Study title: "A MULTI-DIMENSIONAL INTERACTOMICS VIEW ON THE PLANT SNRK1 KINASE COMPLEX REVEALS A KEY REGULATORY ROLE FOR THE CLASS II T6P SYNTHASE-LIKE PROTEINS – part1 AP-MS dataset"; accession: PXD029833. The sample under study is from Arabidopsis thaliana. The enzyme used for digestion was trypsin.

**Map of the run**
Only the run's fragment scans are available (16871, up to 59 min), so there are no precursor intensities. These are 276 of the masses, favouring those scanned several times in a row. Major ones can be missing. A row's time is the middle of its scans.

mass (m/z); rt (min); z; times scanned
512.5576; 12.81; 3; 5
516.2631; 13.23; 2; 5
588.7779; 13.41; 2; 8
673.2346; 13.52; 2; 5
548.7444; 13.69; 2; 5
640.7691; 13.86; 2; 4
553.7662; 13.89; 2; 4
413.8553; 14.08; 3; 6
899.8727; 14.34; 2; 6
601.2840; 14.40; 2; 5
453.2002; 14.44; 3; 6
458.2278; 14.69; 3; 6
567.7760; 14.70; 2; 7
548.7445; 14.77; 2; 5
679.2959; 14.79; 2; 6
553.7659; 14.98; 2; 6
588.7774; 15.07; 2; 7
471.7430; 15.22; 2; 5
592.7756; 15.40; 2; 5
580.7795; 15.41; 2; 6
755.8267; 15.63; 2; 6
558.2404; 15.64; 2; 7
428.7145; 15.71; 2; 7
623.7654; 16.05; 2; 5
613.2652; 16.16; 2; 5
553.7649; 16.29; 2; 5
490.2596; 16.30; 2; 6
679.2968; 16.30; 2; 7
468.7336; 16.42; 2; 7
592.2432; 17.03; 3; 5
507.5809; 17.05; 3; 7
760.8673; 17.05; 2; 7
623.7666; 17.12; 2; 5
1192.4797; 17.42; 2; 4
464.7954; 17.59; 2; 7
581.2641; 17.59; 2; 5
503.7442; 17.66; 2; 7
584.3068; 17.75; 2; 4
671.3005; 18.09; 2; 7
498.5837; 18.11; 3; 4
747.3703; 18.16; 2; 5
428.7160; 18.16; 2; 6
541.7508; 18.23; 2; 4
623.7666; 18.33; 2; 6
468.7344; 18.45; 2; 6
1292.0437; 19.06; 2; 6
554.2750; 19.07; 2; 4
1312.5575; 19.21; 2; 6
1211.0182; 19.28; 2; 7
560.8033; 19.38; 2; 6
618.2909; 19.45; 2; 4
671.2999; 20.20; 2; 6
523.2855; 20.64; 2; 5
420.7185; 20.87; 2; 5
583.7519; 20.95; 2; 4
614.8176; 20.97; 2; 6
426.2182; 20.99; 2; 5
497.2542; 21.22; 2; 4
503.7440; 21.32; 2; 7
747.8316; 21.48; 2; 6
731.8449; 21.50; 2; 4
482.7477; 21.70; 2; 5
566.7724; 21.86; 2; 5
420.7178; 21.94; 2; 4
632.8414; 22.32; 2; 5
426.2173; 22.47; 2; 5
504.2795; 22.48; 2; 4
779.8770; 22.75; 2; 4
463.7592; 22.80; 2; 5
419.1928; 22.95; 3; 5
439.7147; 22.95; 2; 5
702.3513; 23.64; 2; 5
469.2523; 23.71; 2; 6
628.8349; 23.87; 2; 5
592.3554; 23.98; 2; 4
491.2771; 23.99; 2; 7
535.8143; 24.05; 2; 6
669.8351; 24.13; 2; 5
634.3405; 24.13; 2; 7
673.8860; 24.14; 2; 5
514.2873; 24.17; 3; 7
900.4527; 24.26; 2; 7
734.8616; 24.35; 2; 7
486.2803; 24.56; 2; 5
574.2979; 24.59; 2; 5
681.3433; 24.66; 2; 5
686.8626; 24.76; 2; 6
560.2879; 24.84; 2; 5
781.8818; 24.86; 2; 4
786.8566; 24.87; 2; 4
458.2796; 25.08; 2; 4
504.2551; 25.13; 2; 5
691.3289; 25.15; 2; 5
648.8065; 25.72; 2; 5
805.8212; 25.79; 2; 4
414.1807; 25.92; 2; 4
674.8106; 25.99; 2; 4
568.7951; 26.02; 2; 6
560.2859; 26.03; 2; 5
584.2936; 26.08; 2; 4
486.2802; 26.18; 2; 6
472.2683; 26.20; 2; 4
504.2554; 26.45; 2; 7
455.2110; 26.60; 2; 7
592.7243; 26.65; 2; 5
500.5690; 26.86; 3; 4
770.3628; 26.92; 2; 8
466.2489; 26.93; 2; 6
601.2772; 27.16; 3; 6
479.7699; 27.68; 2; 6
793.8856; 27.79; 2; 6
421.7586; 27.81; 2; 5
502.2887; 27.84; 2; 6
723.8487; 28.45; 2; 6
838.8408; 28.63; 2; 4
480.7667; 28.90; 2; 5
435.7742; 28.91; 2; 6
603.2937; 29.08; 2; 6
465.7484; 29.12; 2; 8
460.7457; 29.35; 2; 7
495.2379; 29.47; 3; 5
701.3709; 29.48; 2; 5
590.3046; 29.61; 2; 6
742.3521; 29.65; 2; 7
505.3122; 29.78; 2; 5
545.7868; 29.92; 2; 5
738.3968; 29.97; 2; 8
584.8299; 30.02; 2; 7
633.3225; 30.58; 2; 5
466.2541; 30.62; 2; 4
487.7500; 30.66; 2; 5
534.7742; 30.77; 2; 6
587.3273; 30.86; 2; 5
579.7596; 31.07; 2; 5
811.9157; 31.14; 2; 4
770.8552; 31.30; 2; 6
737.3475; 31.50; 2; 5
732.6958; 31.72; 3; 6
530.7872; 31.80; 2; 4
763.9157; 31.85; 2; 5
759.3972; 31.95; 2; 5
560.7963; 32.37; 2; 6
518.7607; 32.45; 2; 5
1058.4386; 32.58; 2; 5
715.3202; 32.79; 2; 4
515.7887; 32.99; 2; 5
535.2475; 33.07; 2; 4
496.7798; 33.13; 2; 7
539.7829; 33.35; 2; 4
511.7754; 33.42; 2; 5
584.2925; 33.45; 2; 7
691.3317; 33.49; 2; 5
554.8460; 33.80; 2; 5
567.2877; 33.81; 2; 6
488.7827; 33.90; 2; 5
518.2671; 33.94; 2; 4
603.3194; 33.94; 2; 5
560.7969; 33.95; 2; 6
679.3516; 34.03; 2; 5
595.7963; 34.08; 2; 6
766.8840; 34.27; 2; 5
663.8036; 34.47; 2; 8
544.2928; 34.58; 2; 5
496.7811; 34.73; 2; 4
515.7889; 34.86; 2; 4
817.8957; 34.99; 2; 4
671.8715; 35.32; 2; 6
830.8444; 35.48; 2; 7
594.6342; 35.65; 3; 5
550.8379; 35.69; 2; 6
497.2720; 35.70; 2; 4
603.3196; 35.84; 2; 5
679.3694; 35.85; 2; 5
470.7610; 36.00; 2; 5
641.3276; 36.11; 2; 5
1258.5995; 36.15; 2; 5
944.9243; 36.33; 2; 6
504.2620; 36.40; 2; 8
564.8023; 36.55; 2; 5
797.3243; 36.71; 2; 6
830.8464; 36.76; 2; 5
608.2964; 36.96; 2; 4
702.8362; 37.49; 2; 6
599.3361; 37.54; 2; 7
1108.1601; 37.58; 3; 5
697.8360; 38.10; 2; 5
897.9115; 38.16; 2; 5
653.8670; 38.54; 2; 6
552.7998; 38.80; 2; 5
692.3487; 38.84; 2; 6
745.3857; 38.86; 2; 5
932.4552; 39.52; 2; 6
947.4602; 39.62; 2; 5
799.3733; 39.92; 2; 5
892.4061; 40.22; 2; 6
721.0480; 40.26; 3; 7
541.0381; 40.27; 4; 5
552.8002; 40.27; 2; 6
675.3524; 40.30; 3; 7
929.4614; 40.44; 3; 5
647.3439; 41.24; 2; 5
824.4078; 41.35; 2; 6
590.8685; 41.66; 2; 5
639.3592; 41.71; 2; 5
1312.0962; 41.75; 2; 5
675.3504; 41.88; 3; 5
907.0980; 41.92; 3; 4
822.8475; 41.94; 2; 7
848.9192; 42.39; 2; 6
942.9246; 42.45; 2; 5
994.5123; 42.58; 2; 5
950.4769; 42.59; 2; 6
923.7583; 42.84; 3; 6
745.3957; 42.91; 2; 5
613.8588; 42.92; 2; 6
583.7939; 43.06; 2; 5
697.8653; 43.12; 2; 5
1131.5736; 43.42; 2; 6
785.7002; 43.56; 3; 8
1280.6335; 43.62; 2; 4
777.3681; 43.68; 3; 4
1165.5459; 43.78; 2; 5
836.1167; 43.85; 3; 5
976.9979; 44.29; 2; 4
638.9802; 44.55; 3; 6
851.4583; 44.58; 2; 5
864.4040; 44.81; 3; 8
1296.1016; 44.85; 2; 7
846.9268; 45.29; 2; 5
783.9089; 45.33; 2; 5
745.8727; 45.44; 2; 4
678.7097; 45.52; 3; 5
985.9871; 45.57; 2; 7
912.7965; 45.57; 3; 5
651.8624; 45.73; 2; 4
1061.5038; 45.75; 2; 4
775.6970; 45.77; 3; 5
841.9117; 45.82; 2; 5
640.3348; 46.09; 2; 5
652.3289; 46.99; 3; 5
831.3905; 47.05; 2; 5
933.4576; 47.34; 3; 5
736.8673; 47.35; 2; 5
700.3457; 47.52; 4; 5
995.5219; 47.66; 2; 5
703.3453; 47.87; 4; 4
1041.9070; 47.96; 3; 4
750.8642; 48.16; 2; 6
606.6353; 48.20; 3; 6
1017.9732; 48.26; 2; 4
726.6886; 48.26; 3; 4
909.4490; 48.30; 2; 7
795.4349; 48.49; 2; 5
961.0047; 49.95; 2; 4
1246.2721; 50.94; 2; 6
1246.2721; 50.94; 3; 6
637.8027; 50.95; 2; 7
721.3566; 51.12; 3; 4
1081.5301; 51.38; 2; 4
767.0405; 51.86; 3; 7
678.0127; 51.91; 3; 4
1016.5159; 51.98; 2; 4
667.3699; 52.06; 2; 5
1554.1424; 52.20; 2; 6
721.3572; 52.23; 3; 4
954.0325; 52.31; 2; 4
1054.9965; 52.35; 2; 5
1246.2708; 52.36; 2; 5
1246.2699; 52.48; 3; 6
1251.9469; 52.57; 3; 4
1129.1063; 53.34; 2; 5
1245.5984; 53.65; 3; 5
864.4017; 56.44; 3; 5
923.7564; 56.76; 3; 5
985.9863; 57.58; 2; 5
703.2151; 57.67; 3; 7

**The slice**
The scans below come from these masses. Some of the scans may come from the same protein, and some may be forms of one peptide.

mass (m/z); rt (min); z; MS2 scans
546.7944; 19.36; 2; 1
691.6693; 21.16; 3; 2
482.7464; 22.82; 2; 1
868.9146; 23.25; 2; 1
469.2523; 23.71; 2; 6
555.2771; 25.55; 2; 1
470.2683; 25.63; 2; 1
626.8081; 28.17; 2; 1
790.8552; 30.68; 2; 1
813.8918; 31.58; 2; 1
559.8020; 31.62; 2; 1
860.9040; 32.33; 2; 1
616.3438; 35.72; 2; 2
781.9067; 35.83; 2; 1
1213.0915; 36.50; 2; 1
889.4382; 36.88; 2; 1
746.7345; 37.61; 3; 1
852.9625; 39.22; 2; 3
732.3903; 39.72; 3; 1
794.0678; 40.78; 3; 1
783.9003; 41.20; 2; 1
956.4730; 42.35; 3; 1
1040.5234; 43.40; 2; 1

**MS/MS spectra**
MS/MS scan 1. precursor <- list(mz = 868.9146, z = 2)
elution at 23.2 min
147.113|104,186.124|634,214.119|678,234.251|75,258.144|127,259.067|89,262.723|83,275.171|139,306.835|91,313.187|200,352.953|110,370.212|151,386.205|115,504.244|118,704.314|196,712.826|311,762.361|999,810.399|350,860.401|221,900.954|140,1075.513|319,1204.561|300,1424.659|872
Fragment matches:
| m/z | ion |
|---|---|
| 147.113 | y1 |
| 275.171 | y2 |
| 810.399 | y7 |
| 1075.513 | y9 |
| 1204.561 | y10 |
| 1424.659 | y12 |
| 712.826 | y12(2+) |
| 762.361 | y13(2+) |
| 214.119 | b2 |
| 313.187 | b3 |
| 370.212 | b4 |
| 258.144 | y2-17 |
| 386.205 | y3-18 |
| 704.314 | y12-17(2+) |
| 186.124 | a2 |
| 860.401 | parent-17(2+) |
Best match: NVVGYEHQGFTTEQK 99%

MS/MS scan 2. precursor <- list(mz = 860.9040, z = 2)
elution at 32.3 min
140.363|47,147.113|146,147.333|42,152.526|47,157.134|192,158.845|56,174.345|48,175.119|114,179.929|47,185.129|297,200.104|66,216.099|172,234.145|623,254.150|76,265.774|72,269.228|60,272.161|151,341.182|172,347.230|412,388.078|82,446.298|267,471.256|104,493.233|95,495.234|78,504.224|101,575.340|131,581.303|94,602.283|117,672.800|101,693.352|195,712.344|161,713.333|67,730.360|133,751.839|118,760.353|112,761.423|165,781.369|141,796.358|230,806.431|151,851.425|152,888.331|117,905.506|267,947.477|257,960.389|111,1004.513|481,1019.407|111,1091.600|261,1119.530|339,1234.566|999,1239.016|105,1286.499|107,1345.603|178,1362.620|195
Fragment matches:
| m/z | ion |
|---|---|
| 147.113 | y1 |
| 234.145 | y2 |
| 347.230 | y3 |
| 446.298 | y4 |
| 575.340 | y5 |
| 761.423 | y6 |
| 947.477 | y8 |
| 1004.513 | y9 |
| 1119.530 | y10 |
| 1234.566 | y11 |
| 1362.620 | y12 |
| 185.129 | b2 |
| 272.161 | b3 |
| 602.283 | b6 |
| 960.389 | b10 |
| 1345.603 | y12-17 |
| 254.150 | b3-18 |
| 341.182 | b4-18 |
| 157.134 | a2 |
| 216.099 | SQ internal |
Best match: LASSQDDGGEWEVISK 99%

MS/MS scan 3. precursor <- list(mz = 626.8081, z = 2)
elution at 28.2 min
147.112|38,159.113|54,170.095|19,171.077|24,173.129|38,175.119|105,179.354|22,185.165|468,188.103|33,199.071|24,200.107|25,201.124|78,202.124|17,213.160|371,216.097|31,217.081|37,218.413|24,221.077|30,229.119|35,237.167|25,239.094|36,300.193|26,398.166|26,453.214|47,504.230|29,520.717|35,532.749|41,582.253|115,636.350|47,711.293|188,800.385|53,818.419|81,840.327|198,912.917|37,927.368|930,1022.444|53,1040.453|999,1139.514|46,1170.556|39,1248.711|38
Fragment matches:
| m/z | ion |
|---|---|
| 175.119 | y1 |
| 453.214 | y3 |
| 582.253 | y4 |
| 711.293 | y5 |
| 840.327 | y6 |
| 927.368 | y7 |
| 1040.453 | y8 |
| 1139.514 | y9 |
| 213.160 | b2 |
| 1022.444 | y8-18 |
| 185.165 | a2 |
| 173.129 | IS-28 internal |
| 199.071 | SE-18 internal |
| 201.124 | IS internal |
| 217.081 | SE internal |
| 300.193 | VIS internal |
| 202.124 | IS internal 13C |
Best match: LVISEEEYDR 99%

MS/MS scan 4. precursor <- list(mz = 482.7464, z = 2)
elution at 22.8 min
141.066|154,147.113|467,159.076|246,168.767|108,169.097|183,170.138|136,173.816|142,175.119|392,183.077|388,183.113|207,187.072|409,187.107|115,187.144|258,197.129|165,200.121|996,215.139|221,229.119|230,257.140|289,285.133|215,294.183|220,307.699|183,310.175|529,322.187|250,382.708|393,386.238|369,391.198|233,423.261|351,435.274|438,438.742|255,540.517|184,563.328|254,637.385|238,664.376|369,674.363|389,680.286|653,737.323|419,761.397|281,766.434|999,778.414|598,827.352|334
Fragment matches:
| m/z | ion |
|---|---|
| 175.119 | y1 |
| 322.187 | y2 |
| 435.274 | y3 |
| 563.328 | y4 |
| 664.376 | y5 |
| 778.414 | y6 |
| 187.072 | b2 |
| 761.397 | y6-17 |
| 159.076 | a2 |
Best match: GENTQLFR 99%

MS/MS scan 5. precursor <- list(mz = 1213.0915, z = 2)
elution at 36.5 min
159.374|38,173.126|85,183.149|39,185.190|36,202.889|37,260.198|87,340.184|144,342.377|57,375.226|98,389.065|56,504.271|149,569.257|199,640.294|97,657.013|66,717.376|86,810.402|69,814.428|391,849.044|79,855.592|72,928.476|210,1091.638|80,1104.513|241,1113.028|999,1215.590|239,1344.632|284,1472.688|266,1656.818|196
Fragment matches:
| m/z | ion |
|---|---|
| 260.198 | y2 |
| 375.226 | y3 |
| 504.271 | y4 |
| 717.376 | y6 |
| 814.428 | y7 |
| 928.476 | y8 |
| 1215.590 | y11 |
| 1344.632 | y12 |
| 1472.688 | y13 |
| 1656.818 | y15 |
| 1113.028 | y20(2+) |
| 1104.513 | y20-17(2+) |
| 173.126 | a2 |
| 569.257 | PLEND internal |
| 640.294 | PLENDA internal |
Best match: TVPLENDALQETGENPNVEDLK 99%

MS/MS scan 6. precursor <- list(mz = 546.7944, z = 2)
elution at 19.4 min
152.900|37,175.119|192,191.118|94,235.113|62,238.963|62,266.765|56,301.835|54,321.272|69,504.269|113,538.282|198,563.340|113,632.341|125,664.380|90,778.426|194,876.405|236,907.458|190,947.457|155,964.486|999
Relative to scan 4, the neutral mass is about 128.10 Da heavier. Recurring here: scan 4's y1, y4, y5 and y6.
Fragment matches:
| m/z | ion |
|---|---|
| 175.119 | y1 |
| 563.340 | y4 |
| 664.380 | y5 |
| 778.426 | y6 |
| 907.458 | y7 |
| 964.486 | y8 |
| 947.457 | y8-17 |
| 538.282 | parent-17(2+) |
Best match: KGENTQLFR 99%

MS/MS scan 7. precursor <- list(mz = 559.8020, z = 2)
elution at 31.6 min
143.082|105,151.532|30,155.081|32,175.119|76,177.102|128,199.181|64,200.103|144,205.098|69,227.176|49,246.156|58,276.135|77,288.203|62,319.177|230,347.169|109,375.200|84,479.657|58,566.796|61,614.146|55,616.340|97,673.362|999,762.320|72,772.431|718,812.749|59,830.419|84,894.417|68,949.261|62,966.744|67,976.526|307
Fragment matches:
| m/z | ion |
|---|---|
| 175.119 | y1 |
| 246.156 | y2 |
| 375.200 | y3 |
| 616.340 | y5 |
| 673.362 | y6 |
| 772.431 | y7 |
| 976.526 | y9 |
| 143.082 | b2 |
| 200.103 | b3 |
| 347.169 | b4 |
| 319.177 | a4 |
| 177.102 | GF-28 internal |
| 205.098 | GF internal |
| 276.135 | AGF internal |
Best match: AAGFVGQLEAR 99%

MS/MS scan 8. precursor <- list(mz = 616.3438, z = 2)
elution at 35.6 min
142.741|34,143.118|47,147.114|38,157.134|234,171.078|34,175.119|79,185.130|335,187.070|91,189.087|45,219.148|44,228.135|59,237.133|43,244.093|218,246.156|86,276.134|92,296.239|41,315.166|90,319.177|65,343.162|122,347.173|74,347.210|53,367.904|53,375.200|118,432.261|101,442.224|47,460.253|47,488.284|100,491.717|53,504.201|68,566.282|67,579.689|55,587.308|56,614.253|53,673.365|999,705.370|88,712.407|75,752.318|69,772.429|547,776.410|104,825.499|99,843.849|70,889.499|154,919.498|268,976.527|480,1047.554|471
Relative to scan 7, this peptide measures about 113.08 Da heavier. Shared peaks include scan 7's y1, y2, y3, y6, y7 and y9. Shifted by that mass: scan 7's b4 to 460.253 (b5 here).
Fragment matches:
| m/z | ion |
|---|---|
| 175.119 | y1 |
| 246.156 | y2 |
| 375.200 | y3 |
| 488.284 | y4 |
| 673.365 | y6 |
| 772.429 | y7 |
| 919.498 | y8 |
| 976.527 | y9 |
| 1047.554 | y10 |
| 185.130 | b2 |
| 460.253 | b5 |
| 157.134 | a2 |
| 432.261 | a5 |
| 276.134 | AGF internal |
| 347.173 | AAGF internal |
Best match: LAAGFVGQLEAR 99%

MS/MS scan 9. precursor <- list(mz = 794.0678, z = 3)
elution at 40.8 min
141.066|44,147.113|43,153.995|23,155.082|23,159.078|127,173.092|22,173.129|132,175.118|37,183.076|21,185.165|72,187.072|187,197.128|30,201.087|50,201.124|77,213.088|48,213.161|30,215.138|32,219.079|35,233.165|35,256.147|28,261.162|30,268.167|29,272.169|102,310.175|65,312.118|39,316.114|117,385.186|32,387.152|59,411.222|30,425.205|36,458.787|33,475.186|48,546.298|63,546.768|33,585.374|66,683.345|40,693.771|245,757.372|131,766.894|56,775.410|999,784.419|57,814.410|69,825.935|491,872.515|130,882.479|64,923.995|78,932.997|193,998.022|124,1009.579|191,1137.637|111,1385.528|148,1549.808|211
Fragment matches:
| m/z | ion |
|---|---|
| 175.118 | y1 |
| 272.169 | y2 |
| 585.374 | y5 |
| 872.515 | y8 |
| 1009.579 | y9 |
| 1137.637 | y10 |
| 1549.808 | y13 |
| 775.410 | y13(2+) |
| 825.935 | y14(2+) |
| 882.479 | y15(2+) |
| 932.997 | y16(2+) |
| 187.072 | b2 |
| 316.114 | b3 |
| 387.152 | b4 |
| 766.894 | y13-17(2+) |
| 923.995 | y16-18(2+) |
| 159.078 | a2 |
| 173.092 | EA-28 internal |
| 173.129 | SI-28 internal |
| 183.076 | EA-18 internal |
| 197.128 | TL-18 internal |
| 201.087 | EA internal |
| 201.124 | SI internal |
| 215.138 | TL internal |
| 385.186 | TPW internal |
Best match: GEEAETLTPWEQHSSIISIPR 99%

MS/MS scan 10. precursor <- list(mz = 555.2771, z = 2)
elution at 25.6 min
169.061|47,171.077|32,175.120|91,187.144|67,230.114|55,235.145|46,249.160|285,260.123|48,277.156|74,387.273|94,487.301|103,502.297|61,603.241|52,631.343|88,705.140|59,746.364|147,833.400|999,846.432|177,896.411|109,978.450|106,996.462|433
Fragment matches:
| m/z | ion |
|---|---|
| 175.120 | y1 |
| 387.273 | y3 |
| 502.297 | y4 |
| 631.343 | y5 |
| 746.364 | y6 |
| 833.400 | y7 |
| 996.462 | y8 |
| 277.156 | b2 |
| 978.450 | y8-18 |
| 249.160 | a2 |
Best match: IYSDEDVIR 99%

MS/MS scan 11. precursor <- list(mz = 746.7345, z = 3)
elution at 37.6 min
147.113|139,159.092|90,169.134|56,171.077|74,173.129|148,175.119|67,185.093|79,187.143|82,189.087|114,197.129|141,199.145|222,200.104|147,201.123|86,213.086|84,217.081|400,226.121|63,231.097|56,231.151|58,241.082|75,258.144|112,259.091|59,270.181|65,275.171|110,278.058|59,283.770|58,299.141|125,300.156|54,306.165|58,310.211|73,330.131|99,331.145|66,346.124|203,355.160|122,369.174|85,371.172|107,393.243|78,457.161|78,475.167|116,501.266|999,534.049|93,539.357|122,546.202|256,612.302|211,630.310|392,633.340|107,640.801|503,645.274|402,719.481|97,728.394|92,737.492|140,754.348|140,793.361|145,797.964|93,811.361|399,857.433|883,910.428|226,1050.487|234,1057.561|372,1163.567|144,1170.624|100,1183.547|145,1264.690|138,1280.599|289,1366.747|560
Fragment matches:
| m/z | ion |
|---|---|
| 147.113 | y1 |
| 275.171 | y2 |
| 501.266 | y4 |
| 630.310 | y5 |
| 857.433 | y7 |
| 1057.561 | y9 |
| 1170.624 | y10 |
| 1366.747 | y12 |
| 217.081 | b2 |
| 346.124 | b3 |
| 475.167 | b4 |
| 546.202 | b5 |
| 645.274 | b6 |
| 258.144 | y2-17 |
| 612.302 | y5-18 |
| 457.161 | b4-18 |
| 1264.690 | b12-18 |
| 633.340 | b12-17(2+) |
| 189.087 | a2 |
| 169.134 | PV-28 internal |
| 173.129 | TV-28 internal |
| 197.129 | PV internal |
| 199.145 | VV internal |
| 201.123 | TV internal |
| 231.097 | EE-28 internal |
| 241.082 | EE-18 internal |
| 259.091 | EE internal |
| 270.181 | AVV internal |
| 300.156 | EAV internal |
| 310.211 | PVL internal |
| 330.131 | EEA internal |
| 355.160 | PEQ internal |
Best match: TDEEAVVKPVLTVNIEPEQK 99%

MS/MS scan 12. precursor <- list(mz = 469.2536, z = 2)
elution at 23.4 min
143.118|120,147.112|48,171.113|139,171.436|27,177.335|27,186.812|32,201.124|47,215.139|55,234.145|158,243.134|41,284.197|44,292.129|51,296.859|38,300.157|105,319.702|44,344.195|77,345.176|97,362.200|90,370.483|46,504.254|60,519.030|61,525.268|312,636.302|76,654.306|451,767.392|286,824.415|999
Fragment matches:
| m/z | ion |
|---|---|
| 147.112 | y1 |
| 234.145 | y2 |
| 767.392 | y7 |
| 824.415 | y8 |
| 171.113 | b2 |
| 300.157 | b3 |
| 143.118 | a2 |
Best match: LGETFGVSK 80%; alternatively another sequence or form 20%

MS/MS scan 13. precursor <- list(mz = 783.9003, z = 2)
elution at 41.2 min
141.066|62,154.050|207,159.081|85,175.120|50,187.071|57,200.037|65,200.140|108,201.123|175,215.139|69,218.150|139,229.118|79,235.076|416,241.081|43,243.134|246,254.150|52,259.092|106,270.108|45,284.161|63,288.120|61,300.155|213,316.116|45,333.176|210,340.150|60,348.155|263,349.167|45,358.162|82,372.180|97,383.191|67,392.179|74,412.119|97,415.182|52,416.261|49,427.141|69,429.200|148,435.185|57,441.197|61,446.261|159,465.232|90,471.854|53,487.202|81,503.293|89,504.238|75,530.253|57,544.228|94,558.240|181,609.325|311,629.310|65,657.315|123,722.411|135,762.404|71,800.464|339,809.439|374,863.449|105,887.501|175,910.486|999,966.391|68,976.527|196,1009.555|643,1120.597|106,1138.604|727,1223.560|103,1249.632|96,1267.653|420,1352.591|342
Fragment matches:
| m/z | ion |
|---|---|
| 218.150 | y2 |
| 333.176 | y3 |
| 446.261 | y4 |
| 609.325 | y5 |
| 722.411 | y6 |
| 809.439 | y7 |
| 910.486 | y8 |
| 1009.555 | y9 |
| 1138.604 | y10 |
| 1267.653 | y11 |
| 187.071 | b2 |
| 300.155 | b3 |
| 429.200 | b4 |
| 558.240 | b5 |
| 657.315 | b6 |
| 200.140 | y2-18 |
| 201.123 | y2-17 |
| 1120.597 | y10-18 |
| 1249.632 | y11-18 |
| 629.310 | a6 |
| 215.139 | IE-28 internal |
| 229.118 | DI internal |
| 241.081 | EE-18 internal |
| 243.134 | IE internal |
| 259.092 | EE internal |
| 340.150 | DIE-18 internal |
| 358.162 | DIE internal |
| 372.180 | IEE internal |
| 392.179 | YLD internal |
| 465.232 | TSLY internal |
| 487.202 | DIEE internal |
Best match: ADIEEVTSLYLDAK 99%

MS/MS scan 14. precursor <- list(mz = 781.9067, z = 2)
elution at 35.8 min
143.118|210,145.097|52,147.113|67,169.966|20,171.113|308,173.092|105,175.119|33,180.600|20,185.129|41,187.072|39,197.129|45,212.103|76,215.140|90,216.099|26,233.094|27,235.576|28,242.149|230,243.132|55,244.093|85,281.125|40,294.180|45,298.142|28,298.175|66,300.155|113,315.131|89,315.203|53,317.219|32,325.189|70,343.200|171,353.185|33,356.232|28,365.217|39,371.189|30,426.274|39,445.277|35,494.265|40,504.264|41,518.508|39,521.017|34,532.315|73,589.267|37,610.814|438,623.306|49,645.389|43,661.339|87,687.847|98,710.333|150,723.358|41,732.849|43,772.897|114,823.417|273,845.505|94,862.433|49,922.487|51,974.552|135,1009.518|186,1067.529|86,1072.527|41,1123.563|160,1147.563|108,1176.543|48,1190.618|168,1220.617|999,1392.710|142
Fragment matches:
| m/z | ion |
|---|---|
| 147.113 | y1 |
| 294.180 | y2 |
| 365.217 | y3 |
| 494.265 | y4 |
| 623.306 | y5 |
| 710.333 | y6 |
| 823.417 | y7 |
| 922.487 | y8 |
| 1009.518 | y9 |
| 1123.563 | y10 |
| 1220.617 | y11 |
| 610.814 | y11(2+) |
| 661.339 | y12(2+) |
| 1392.710 | y13 |
| 171.113 | b2 |
| 242.149 | b3 |
| 343.200 | b4 |
| 687.847 | y13-18(2+) |
| 325.189 | b4-18 |
| 723.358 | b8-17 |
| 143.118 | a2 |
| 315.203 | a4 |
| 772.897 | parent-18(2+) |
| 145.097 | AT-28 internal |
| 173.092 | AT internal |
| 212.103 | PN internal |
Best match: AVATPNSVLSEEAFK 99%

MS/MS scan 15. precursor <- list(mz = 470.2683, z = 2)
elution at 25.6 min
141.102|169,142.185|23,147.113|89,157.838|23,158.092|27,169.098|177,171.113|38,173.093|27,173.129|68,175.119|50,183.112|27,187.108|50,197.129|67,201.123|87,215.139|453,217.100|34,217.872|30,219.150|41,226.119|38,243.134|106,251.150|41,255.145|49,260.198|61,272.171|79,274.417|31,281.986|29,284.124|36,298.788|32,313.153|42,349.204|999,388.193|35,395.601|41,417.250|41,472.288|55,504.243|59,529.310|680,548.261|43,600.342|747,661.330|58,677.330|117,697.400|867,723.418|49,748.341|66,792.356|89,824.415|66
Fragment matches:
| m/z | ion |
|---|---|
| 175.119 | y1 |
| 272.171 | y2 |
| 472.288 | y4 |
| 529.310 | y5 |
| 600.342 | y6 |
| 697.400 | y7 |
| 349.204 | y7(2+) |
| 243.134 | b2 |
| 158.092 | y1-17 |
| 255.145 | y2-17 |
| 215.139 | a2 |
| 141.102 | PA-28 internal |
| 169.098 | PA internal |
| 173.129 | SL-28 internal |
| 183.112 | SL-18 internal |
| 201.123 | SL internal |
| 226.119 | PAG internal |
| 313.153 | PAGS internal |
Best match: EIPAGSLPR 99%

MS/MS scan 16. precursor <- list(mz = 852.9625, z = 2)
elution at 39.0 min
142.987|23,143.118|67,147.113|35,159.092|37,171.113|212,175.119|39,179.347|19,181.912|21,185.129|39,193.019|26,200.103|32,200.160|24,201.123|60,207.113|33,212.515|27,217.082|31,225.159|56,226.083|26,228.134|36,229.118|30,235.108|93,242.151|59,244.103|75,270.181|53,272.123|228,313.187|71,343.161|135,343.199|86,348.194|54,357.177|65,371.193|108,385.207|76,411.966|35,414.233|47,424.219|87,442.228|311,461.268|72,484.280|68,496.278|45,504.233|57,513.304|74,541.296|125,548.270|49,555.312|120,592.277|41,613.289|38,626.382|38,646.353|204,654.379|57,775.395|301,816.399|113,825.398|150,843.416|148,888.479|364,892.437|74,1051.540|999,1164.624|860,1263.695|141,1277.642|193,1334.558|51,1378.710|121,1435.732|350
Fragment matches:
| m/z | ion |
|---|---|
| 147.113 | y1 |
| 461.268 | y5 |
| 646.353 | y7 |
| 775.395 | y8 |
| 888.479 | y9 |
| 1051.540 | y10 |
| 1164.624 | y11 |
| 1263.695 | y12 |
| 1378.710 | y13 |
| 1435.732 | y14 |
| 171.113 | b2 |
| 270.181 | b3 |
| 442.228 | b5 |
| 541.296 | b6 |
| 654.379 | b7 |
| 424.219 | b5-18 |
| 143.118 | a2 |
| 414.233 | a5 |
| 513.304 | a6 |
| 626.382 | a7 |
| 228.134 | AVG internal |
| 272.123 | VGD internal |
| 343.161 | AVGD internal |
| 371.193 | VGDV internal |
| 385.207 | GDVI internal |
Best match: VAVGDVIYIEANSGAVK 99%

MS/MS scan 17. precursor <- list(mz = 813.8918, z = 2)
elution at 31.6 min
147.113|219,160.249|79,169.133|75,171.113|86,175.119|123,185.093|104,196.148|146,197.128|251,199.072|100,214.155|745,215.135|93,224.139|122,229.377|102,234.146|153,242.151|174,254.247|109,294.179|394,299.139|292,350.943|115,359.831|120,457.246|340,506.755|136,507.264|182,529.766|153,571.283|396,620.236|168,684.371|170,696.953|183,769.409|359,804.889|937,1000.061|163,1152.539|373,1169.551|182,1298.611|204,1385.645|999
Fragment matches:
| m/z | ion |
|---|---|
| 147.113 | y1 |
| 294.179 | y2 |
| 457.246 | y3 |
| 571.283 | y4 |
| 684.371 | y5 |
| 1169.551 | y9 |
| 1298.611 | y10 |
| 1385.645 | y11 |
| 242.151 | b2 |
| 224.139 | b2-18 |
| 1152.539 | b10-18 |
| 214.155 | a2 |
| 804.889 | parent-18(2+) |
Best match: QISEDNQQLNYFK 99%

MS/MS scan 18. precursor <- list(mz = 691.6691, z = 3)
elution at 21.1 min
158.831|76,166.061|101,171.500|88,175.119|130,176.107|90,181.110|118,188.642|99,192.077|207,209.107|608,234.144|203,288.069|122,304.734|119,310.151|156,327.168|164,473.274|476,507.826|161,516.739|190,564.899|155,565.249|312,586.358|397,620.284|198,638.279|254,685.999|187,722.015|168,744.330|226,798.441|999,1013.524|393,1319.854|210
Fragment matches:
| m/z | ion |
|---|---|
| 234.144 | y2 |
| 473.274 | y5 |
| 586.358 | y6 |
| 798.441 | y8 |
| 1013.524 | y10 |
| 209.107 | b2 |
| 310.151 | b3 |
| 638.279 | b12(2+) |
| 744.330 | b14(2+) |
| 565.249 | b11-18(2+) |
| 181.110 | a2 |
| 685.999 | parent-17(3+) |
| 327.168 | PAAS internal |
Best match: AHTQHSGHGFSQPDLPAASK 90%

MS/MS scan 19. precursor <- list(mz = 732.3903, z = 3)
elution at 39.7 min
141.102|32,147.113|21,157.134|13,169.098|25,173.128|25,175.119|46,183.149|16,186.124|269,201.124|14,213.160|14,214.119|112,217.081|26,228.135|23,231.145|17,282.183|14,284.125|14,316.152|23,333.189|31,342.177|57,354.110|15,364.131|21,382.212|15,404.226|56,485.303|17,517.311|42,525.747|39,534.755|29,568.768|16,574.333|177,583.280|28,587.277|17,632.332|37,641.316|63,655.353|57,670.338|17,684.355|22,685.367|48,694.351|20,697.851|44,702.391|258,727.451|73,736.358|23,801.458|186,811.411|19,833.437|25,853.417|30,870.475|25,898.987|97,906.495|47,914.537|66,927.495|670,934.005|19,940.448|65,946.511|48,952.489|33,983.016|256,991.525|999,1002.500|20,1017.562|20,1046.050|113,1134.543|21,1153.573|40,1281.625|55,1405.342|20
Fragment matches:
| m/z | ion |
|---|---|
| 175.119 | y1 |
| 333.189 | y3 |
| 404.226 | y4 |
| 517.311 | y5 |
| 574.333 | y6 |
| 702.391 | y7 |
| 801.458 | y8 |
| 914.537 | y9 |
| 870.475 | y16(2+) |
| 898.987 | y17(2+) |
| 927.495 | y18(2+) |
| 991.525 | y19(2+) |
| 214.119 | b2 |
| 342.177 | b3 |
| 1153.573 | b11 |
| 1281.625 | b12 |
| 641.316 | b12(2+) |
| 697.851 | b13(2+) |
| 811.411 | b15(2+) |
| 685.367 | y7-17 |
| 983.016 | y19-17(2+) |
| 568.768 | b11-17(2+) |
| 186.124 | a2 |
| 213.160 | LV internal |
| 228.135 | VQ internal |
Best match: NVQGGSRPEVEQLVQGLAGTR 99%

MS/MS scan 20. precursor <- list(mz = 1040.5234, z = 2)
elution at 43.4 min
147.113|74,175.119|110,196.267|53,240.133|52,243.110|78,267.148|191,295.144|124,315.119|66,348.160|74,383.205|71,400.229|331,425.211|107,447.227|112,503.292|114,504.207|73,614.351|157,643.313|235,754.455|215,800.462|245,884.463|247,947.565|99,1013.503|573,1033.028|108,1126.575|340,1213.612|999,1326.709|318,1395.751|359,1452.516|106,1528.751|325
Fragment matches:
| m/z | ion |
|---|---|
| 175.119 | y1 |
| 400.229 | y3 |
| 643.313 | y5 |
| 884.463 | y7 |
| 1013.503 | y8 |
| 1126.575 | y9 |
| 1213.612 | y10 |
| 1326.709 | y11 |
| 1528.751 | y13 |
| 295.144 | b2 |
| 383.205 | y3-17 |
| 267.148 | a2 |
Best match: FFGSLDSLSIEQINEPQR 99%

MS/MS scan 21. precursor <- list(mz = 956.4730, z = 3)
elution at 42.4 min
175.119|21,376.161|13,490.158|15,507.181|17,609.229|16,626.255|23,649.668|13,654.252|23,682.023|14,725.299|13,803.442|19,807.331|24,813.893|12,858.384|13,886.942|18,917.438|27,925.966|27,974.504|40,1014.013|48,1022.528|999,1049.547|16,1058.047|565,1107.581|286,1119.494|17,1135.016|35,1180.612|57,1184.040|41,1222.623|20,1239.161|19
Fragment matches:
| m/z | ion |
|---|---|
| 175.119 | y1 |
| 917.438 | y7 |
| 1022.528 | y18(2+) |
| 1058.047 | y19(2+) |
| 1107.581 | y20(2+) |
| 507.181 | b4 |
| 654.252 | b5 |
| 1014.013 | y18-17(2+) |
| 490.158 | b4-17 |
| 807.331 | b7-17 |
| 626.255 | a5 |
| 376.161 | NNF internal |
Best match: YDNNFVAPPPVSRPPLEGGWNWQAR 90%

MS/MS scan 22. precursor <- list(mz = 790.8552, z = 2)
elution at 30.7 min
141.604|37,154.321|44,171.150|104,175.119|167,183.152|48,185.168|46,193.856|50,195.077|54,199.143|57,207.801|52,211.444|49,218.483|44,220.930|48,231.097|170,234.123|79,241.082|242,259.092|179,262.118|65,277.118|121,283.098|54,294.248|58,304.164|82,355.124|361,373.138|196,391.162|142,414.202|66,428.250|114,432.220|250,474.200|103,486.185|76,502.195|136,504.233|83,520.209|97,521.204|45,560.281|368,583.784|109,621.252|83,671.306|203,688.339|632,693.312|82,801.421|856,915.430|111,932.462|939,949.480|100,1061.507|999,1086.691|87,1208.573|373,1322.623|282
Fragment matches:
| m/z | ion |
|---|---|
| 175.119 | y1 |
| 304.164 | y2 |
| 432.220 | y3 |
| 560.281 | y4 |
| 688.339 | y5 |
| 801.421 | y6 |
| 932.462 | y7 |
| 1061.507 | y8 |
| 1208.573 | y9 |
| 1322.623 | y10 |
| 259.092 | b2 |
| 373.138 | b3 |
| 520.209 | b4 |
| 414.202 | y3-18 |
| 671.306 | y5-17 |
| 915.430 | y7-17 |
| 241.082 | b2-18 |
| 355.124 | b3-18 |
| 502.195 | b4-18 |
| 231.097 | a2 |
| 234.123 | NF-28 internal |
| 262.118 | NF internal |
| 277.118 | FE internal |
| 391.162 | ENF internal |
Best match: EENFEMLQQQER 99%

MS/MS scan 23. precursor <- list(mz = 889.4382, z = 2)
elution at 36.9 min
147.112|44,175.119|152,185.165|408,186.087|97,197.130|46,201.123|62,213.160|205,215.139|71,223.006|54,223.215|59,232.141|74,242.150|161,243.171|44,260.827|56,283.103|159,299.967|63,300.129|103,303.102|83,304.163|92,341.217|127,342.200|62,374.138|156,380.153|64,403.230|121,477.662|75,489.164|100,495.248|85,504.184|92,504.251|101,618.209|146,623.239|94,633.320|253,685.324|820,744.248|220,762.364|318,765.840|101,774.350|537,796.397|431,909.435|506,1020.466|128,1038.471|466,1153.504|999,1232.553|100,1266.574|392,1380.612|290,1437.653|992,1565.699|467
Fragment matches:
| m/z | ion |
|---|---|
| 175.119 | y1 |
| 304.163 | y2 |
| 403.230 | y3 |
| 633.320 | y5 |
| 762.364 | y6 |
| 909.435 | y7 |
| 1038.471 | y8 |
| 1153.504 | y9 |
| 1266.574 | y10 |
| 1437.653 | y12 |
| 1565.699 | y13 |
| 213.160 | b2 |
| 341.217 | b3 |
| 1020.466 | y8-18 |
| 774.350 | y13-18(2+) |
| 185.165 | a2 |
| 186.087 | QG internal |
| 242.150 | IQ internal |
| 300.129 | QGN internal |
Best match: VIQGNLDEFETEVER 99%

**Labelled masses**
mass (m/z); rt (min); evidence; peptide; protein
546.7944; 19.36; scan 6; KGENTQLFR; CSN1
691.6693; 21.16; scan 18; AHTQHSGHGFSQPDLPAASK; MOS1
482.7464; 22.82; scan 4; GENTQLFR; CSN1
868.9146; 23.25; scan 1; NVVGYEHQGFTTEQK; MOS1
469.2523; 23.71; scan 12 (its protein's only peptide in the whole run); LGETFGVSK (uncertain); BET9 (A0A178UQF2), if the peptide is right (rests on one peptide)
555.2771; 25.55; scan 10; IYSDEDVIR; ETL1
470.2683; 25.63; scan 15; EIPAGSLPR; MCM6
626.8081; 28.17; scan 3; LVISEEEYDR; MCM6
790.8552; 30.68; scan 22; EENFEMLQQQER; SGS3
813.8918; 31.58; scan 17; QISEDNQQLNYFK; SGS3
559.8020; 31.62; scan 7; AAGFVGQLEAR; RIN1
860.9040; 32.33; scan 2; LASSQDDGGEWEVISK; SGS3
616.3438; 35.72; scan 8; LAAGFVGQLEAR; RIN1
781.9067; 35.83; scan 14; AVATPNSVLSEEAFK; RH3
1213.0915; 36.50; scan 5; TVPLENDALQETGENPNVEDLK; Uncharacterized protein At1g09290 (Q8H122)
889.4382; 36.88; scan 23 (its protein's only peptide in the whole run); VIQGNLDEFETEVER; At1g22970/F19G10_8 (O23126) (rests on one peptide)
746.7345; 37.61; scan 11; TDEEAVVKPVLTVNIEPEQK; F17J6.9
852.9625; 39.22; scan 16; VAVGDVIYIEANSGAVK; RIN1
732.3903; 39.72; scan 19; NVQGGSRPEVEQLVQGLAGTR; a variant or close relative of SGS3
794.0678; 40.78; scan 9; GEEAETLTPWEQHSSIISIPR; Uncharacterized protein At1g09290 (Q8H122)
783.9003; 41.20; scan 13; ADIEEVTSLYLDAK; RIN1
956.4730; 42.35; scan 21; YDNNFVAPPPVSRPPLEGGWNWQAR; SGS3
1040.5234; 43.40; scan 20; FFGSLDSLSIEQINEPQR; SGS3

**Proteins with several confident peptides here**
- Scans 1 and 18: 2 peptides of Protein MODIFIER OF SNC1 1 (MOS1, Q9SB63). These scans cover residues 1203-1222 and 1258-1272 of its 1412 residues.
- Scans 2, 17, 19, 20, 21 and 22: 6 peptides of Protein SUPPRESSOR OF GENE SILENCING 3 (SGS3, Q9LDX1) or of its close relatives.
- Scans 3 and 15: 2 peptides of DNA replication licensing factor MCM6 (MCM6, F4KAB8). These scans cover residues 211-219 and 713-722 of its 831 residues.
- Scans 4 and 6: 2 peptides of COP9 signalosome complex subunit 1 (CSN1, P45432). These scans cover residues 79-87 of its 441 residues.
- Scans 5 and 9: 2 peptides of Uncharacterized protein At1g09290 (At1g09290, Q8H122). These scans cover residues 51-71 and 145-166 of its 373 residues.
- Scans 7, 8, 13 and 16: 4 peptides of RuvB-like protein 1 (RIN1, Q9FMR9). These scans cover residues 38-49, 188-204 and 430-443 of its 458 residues.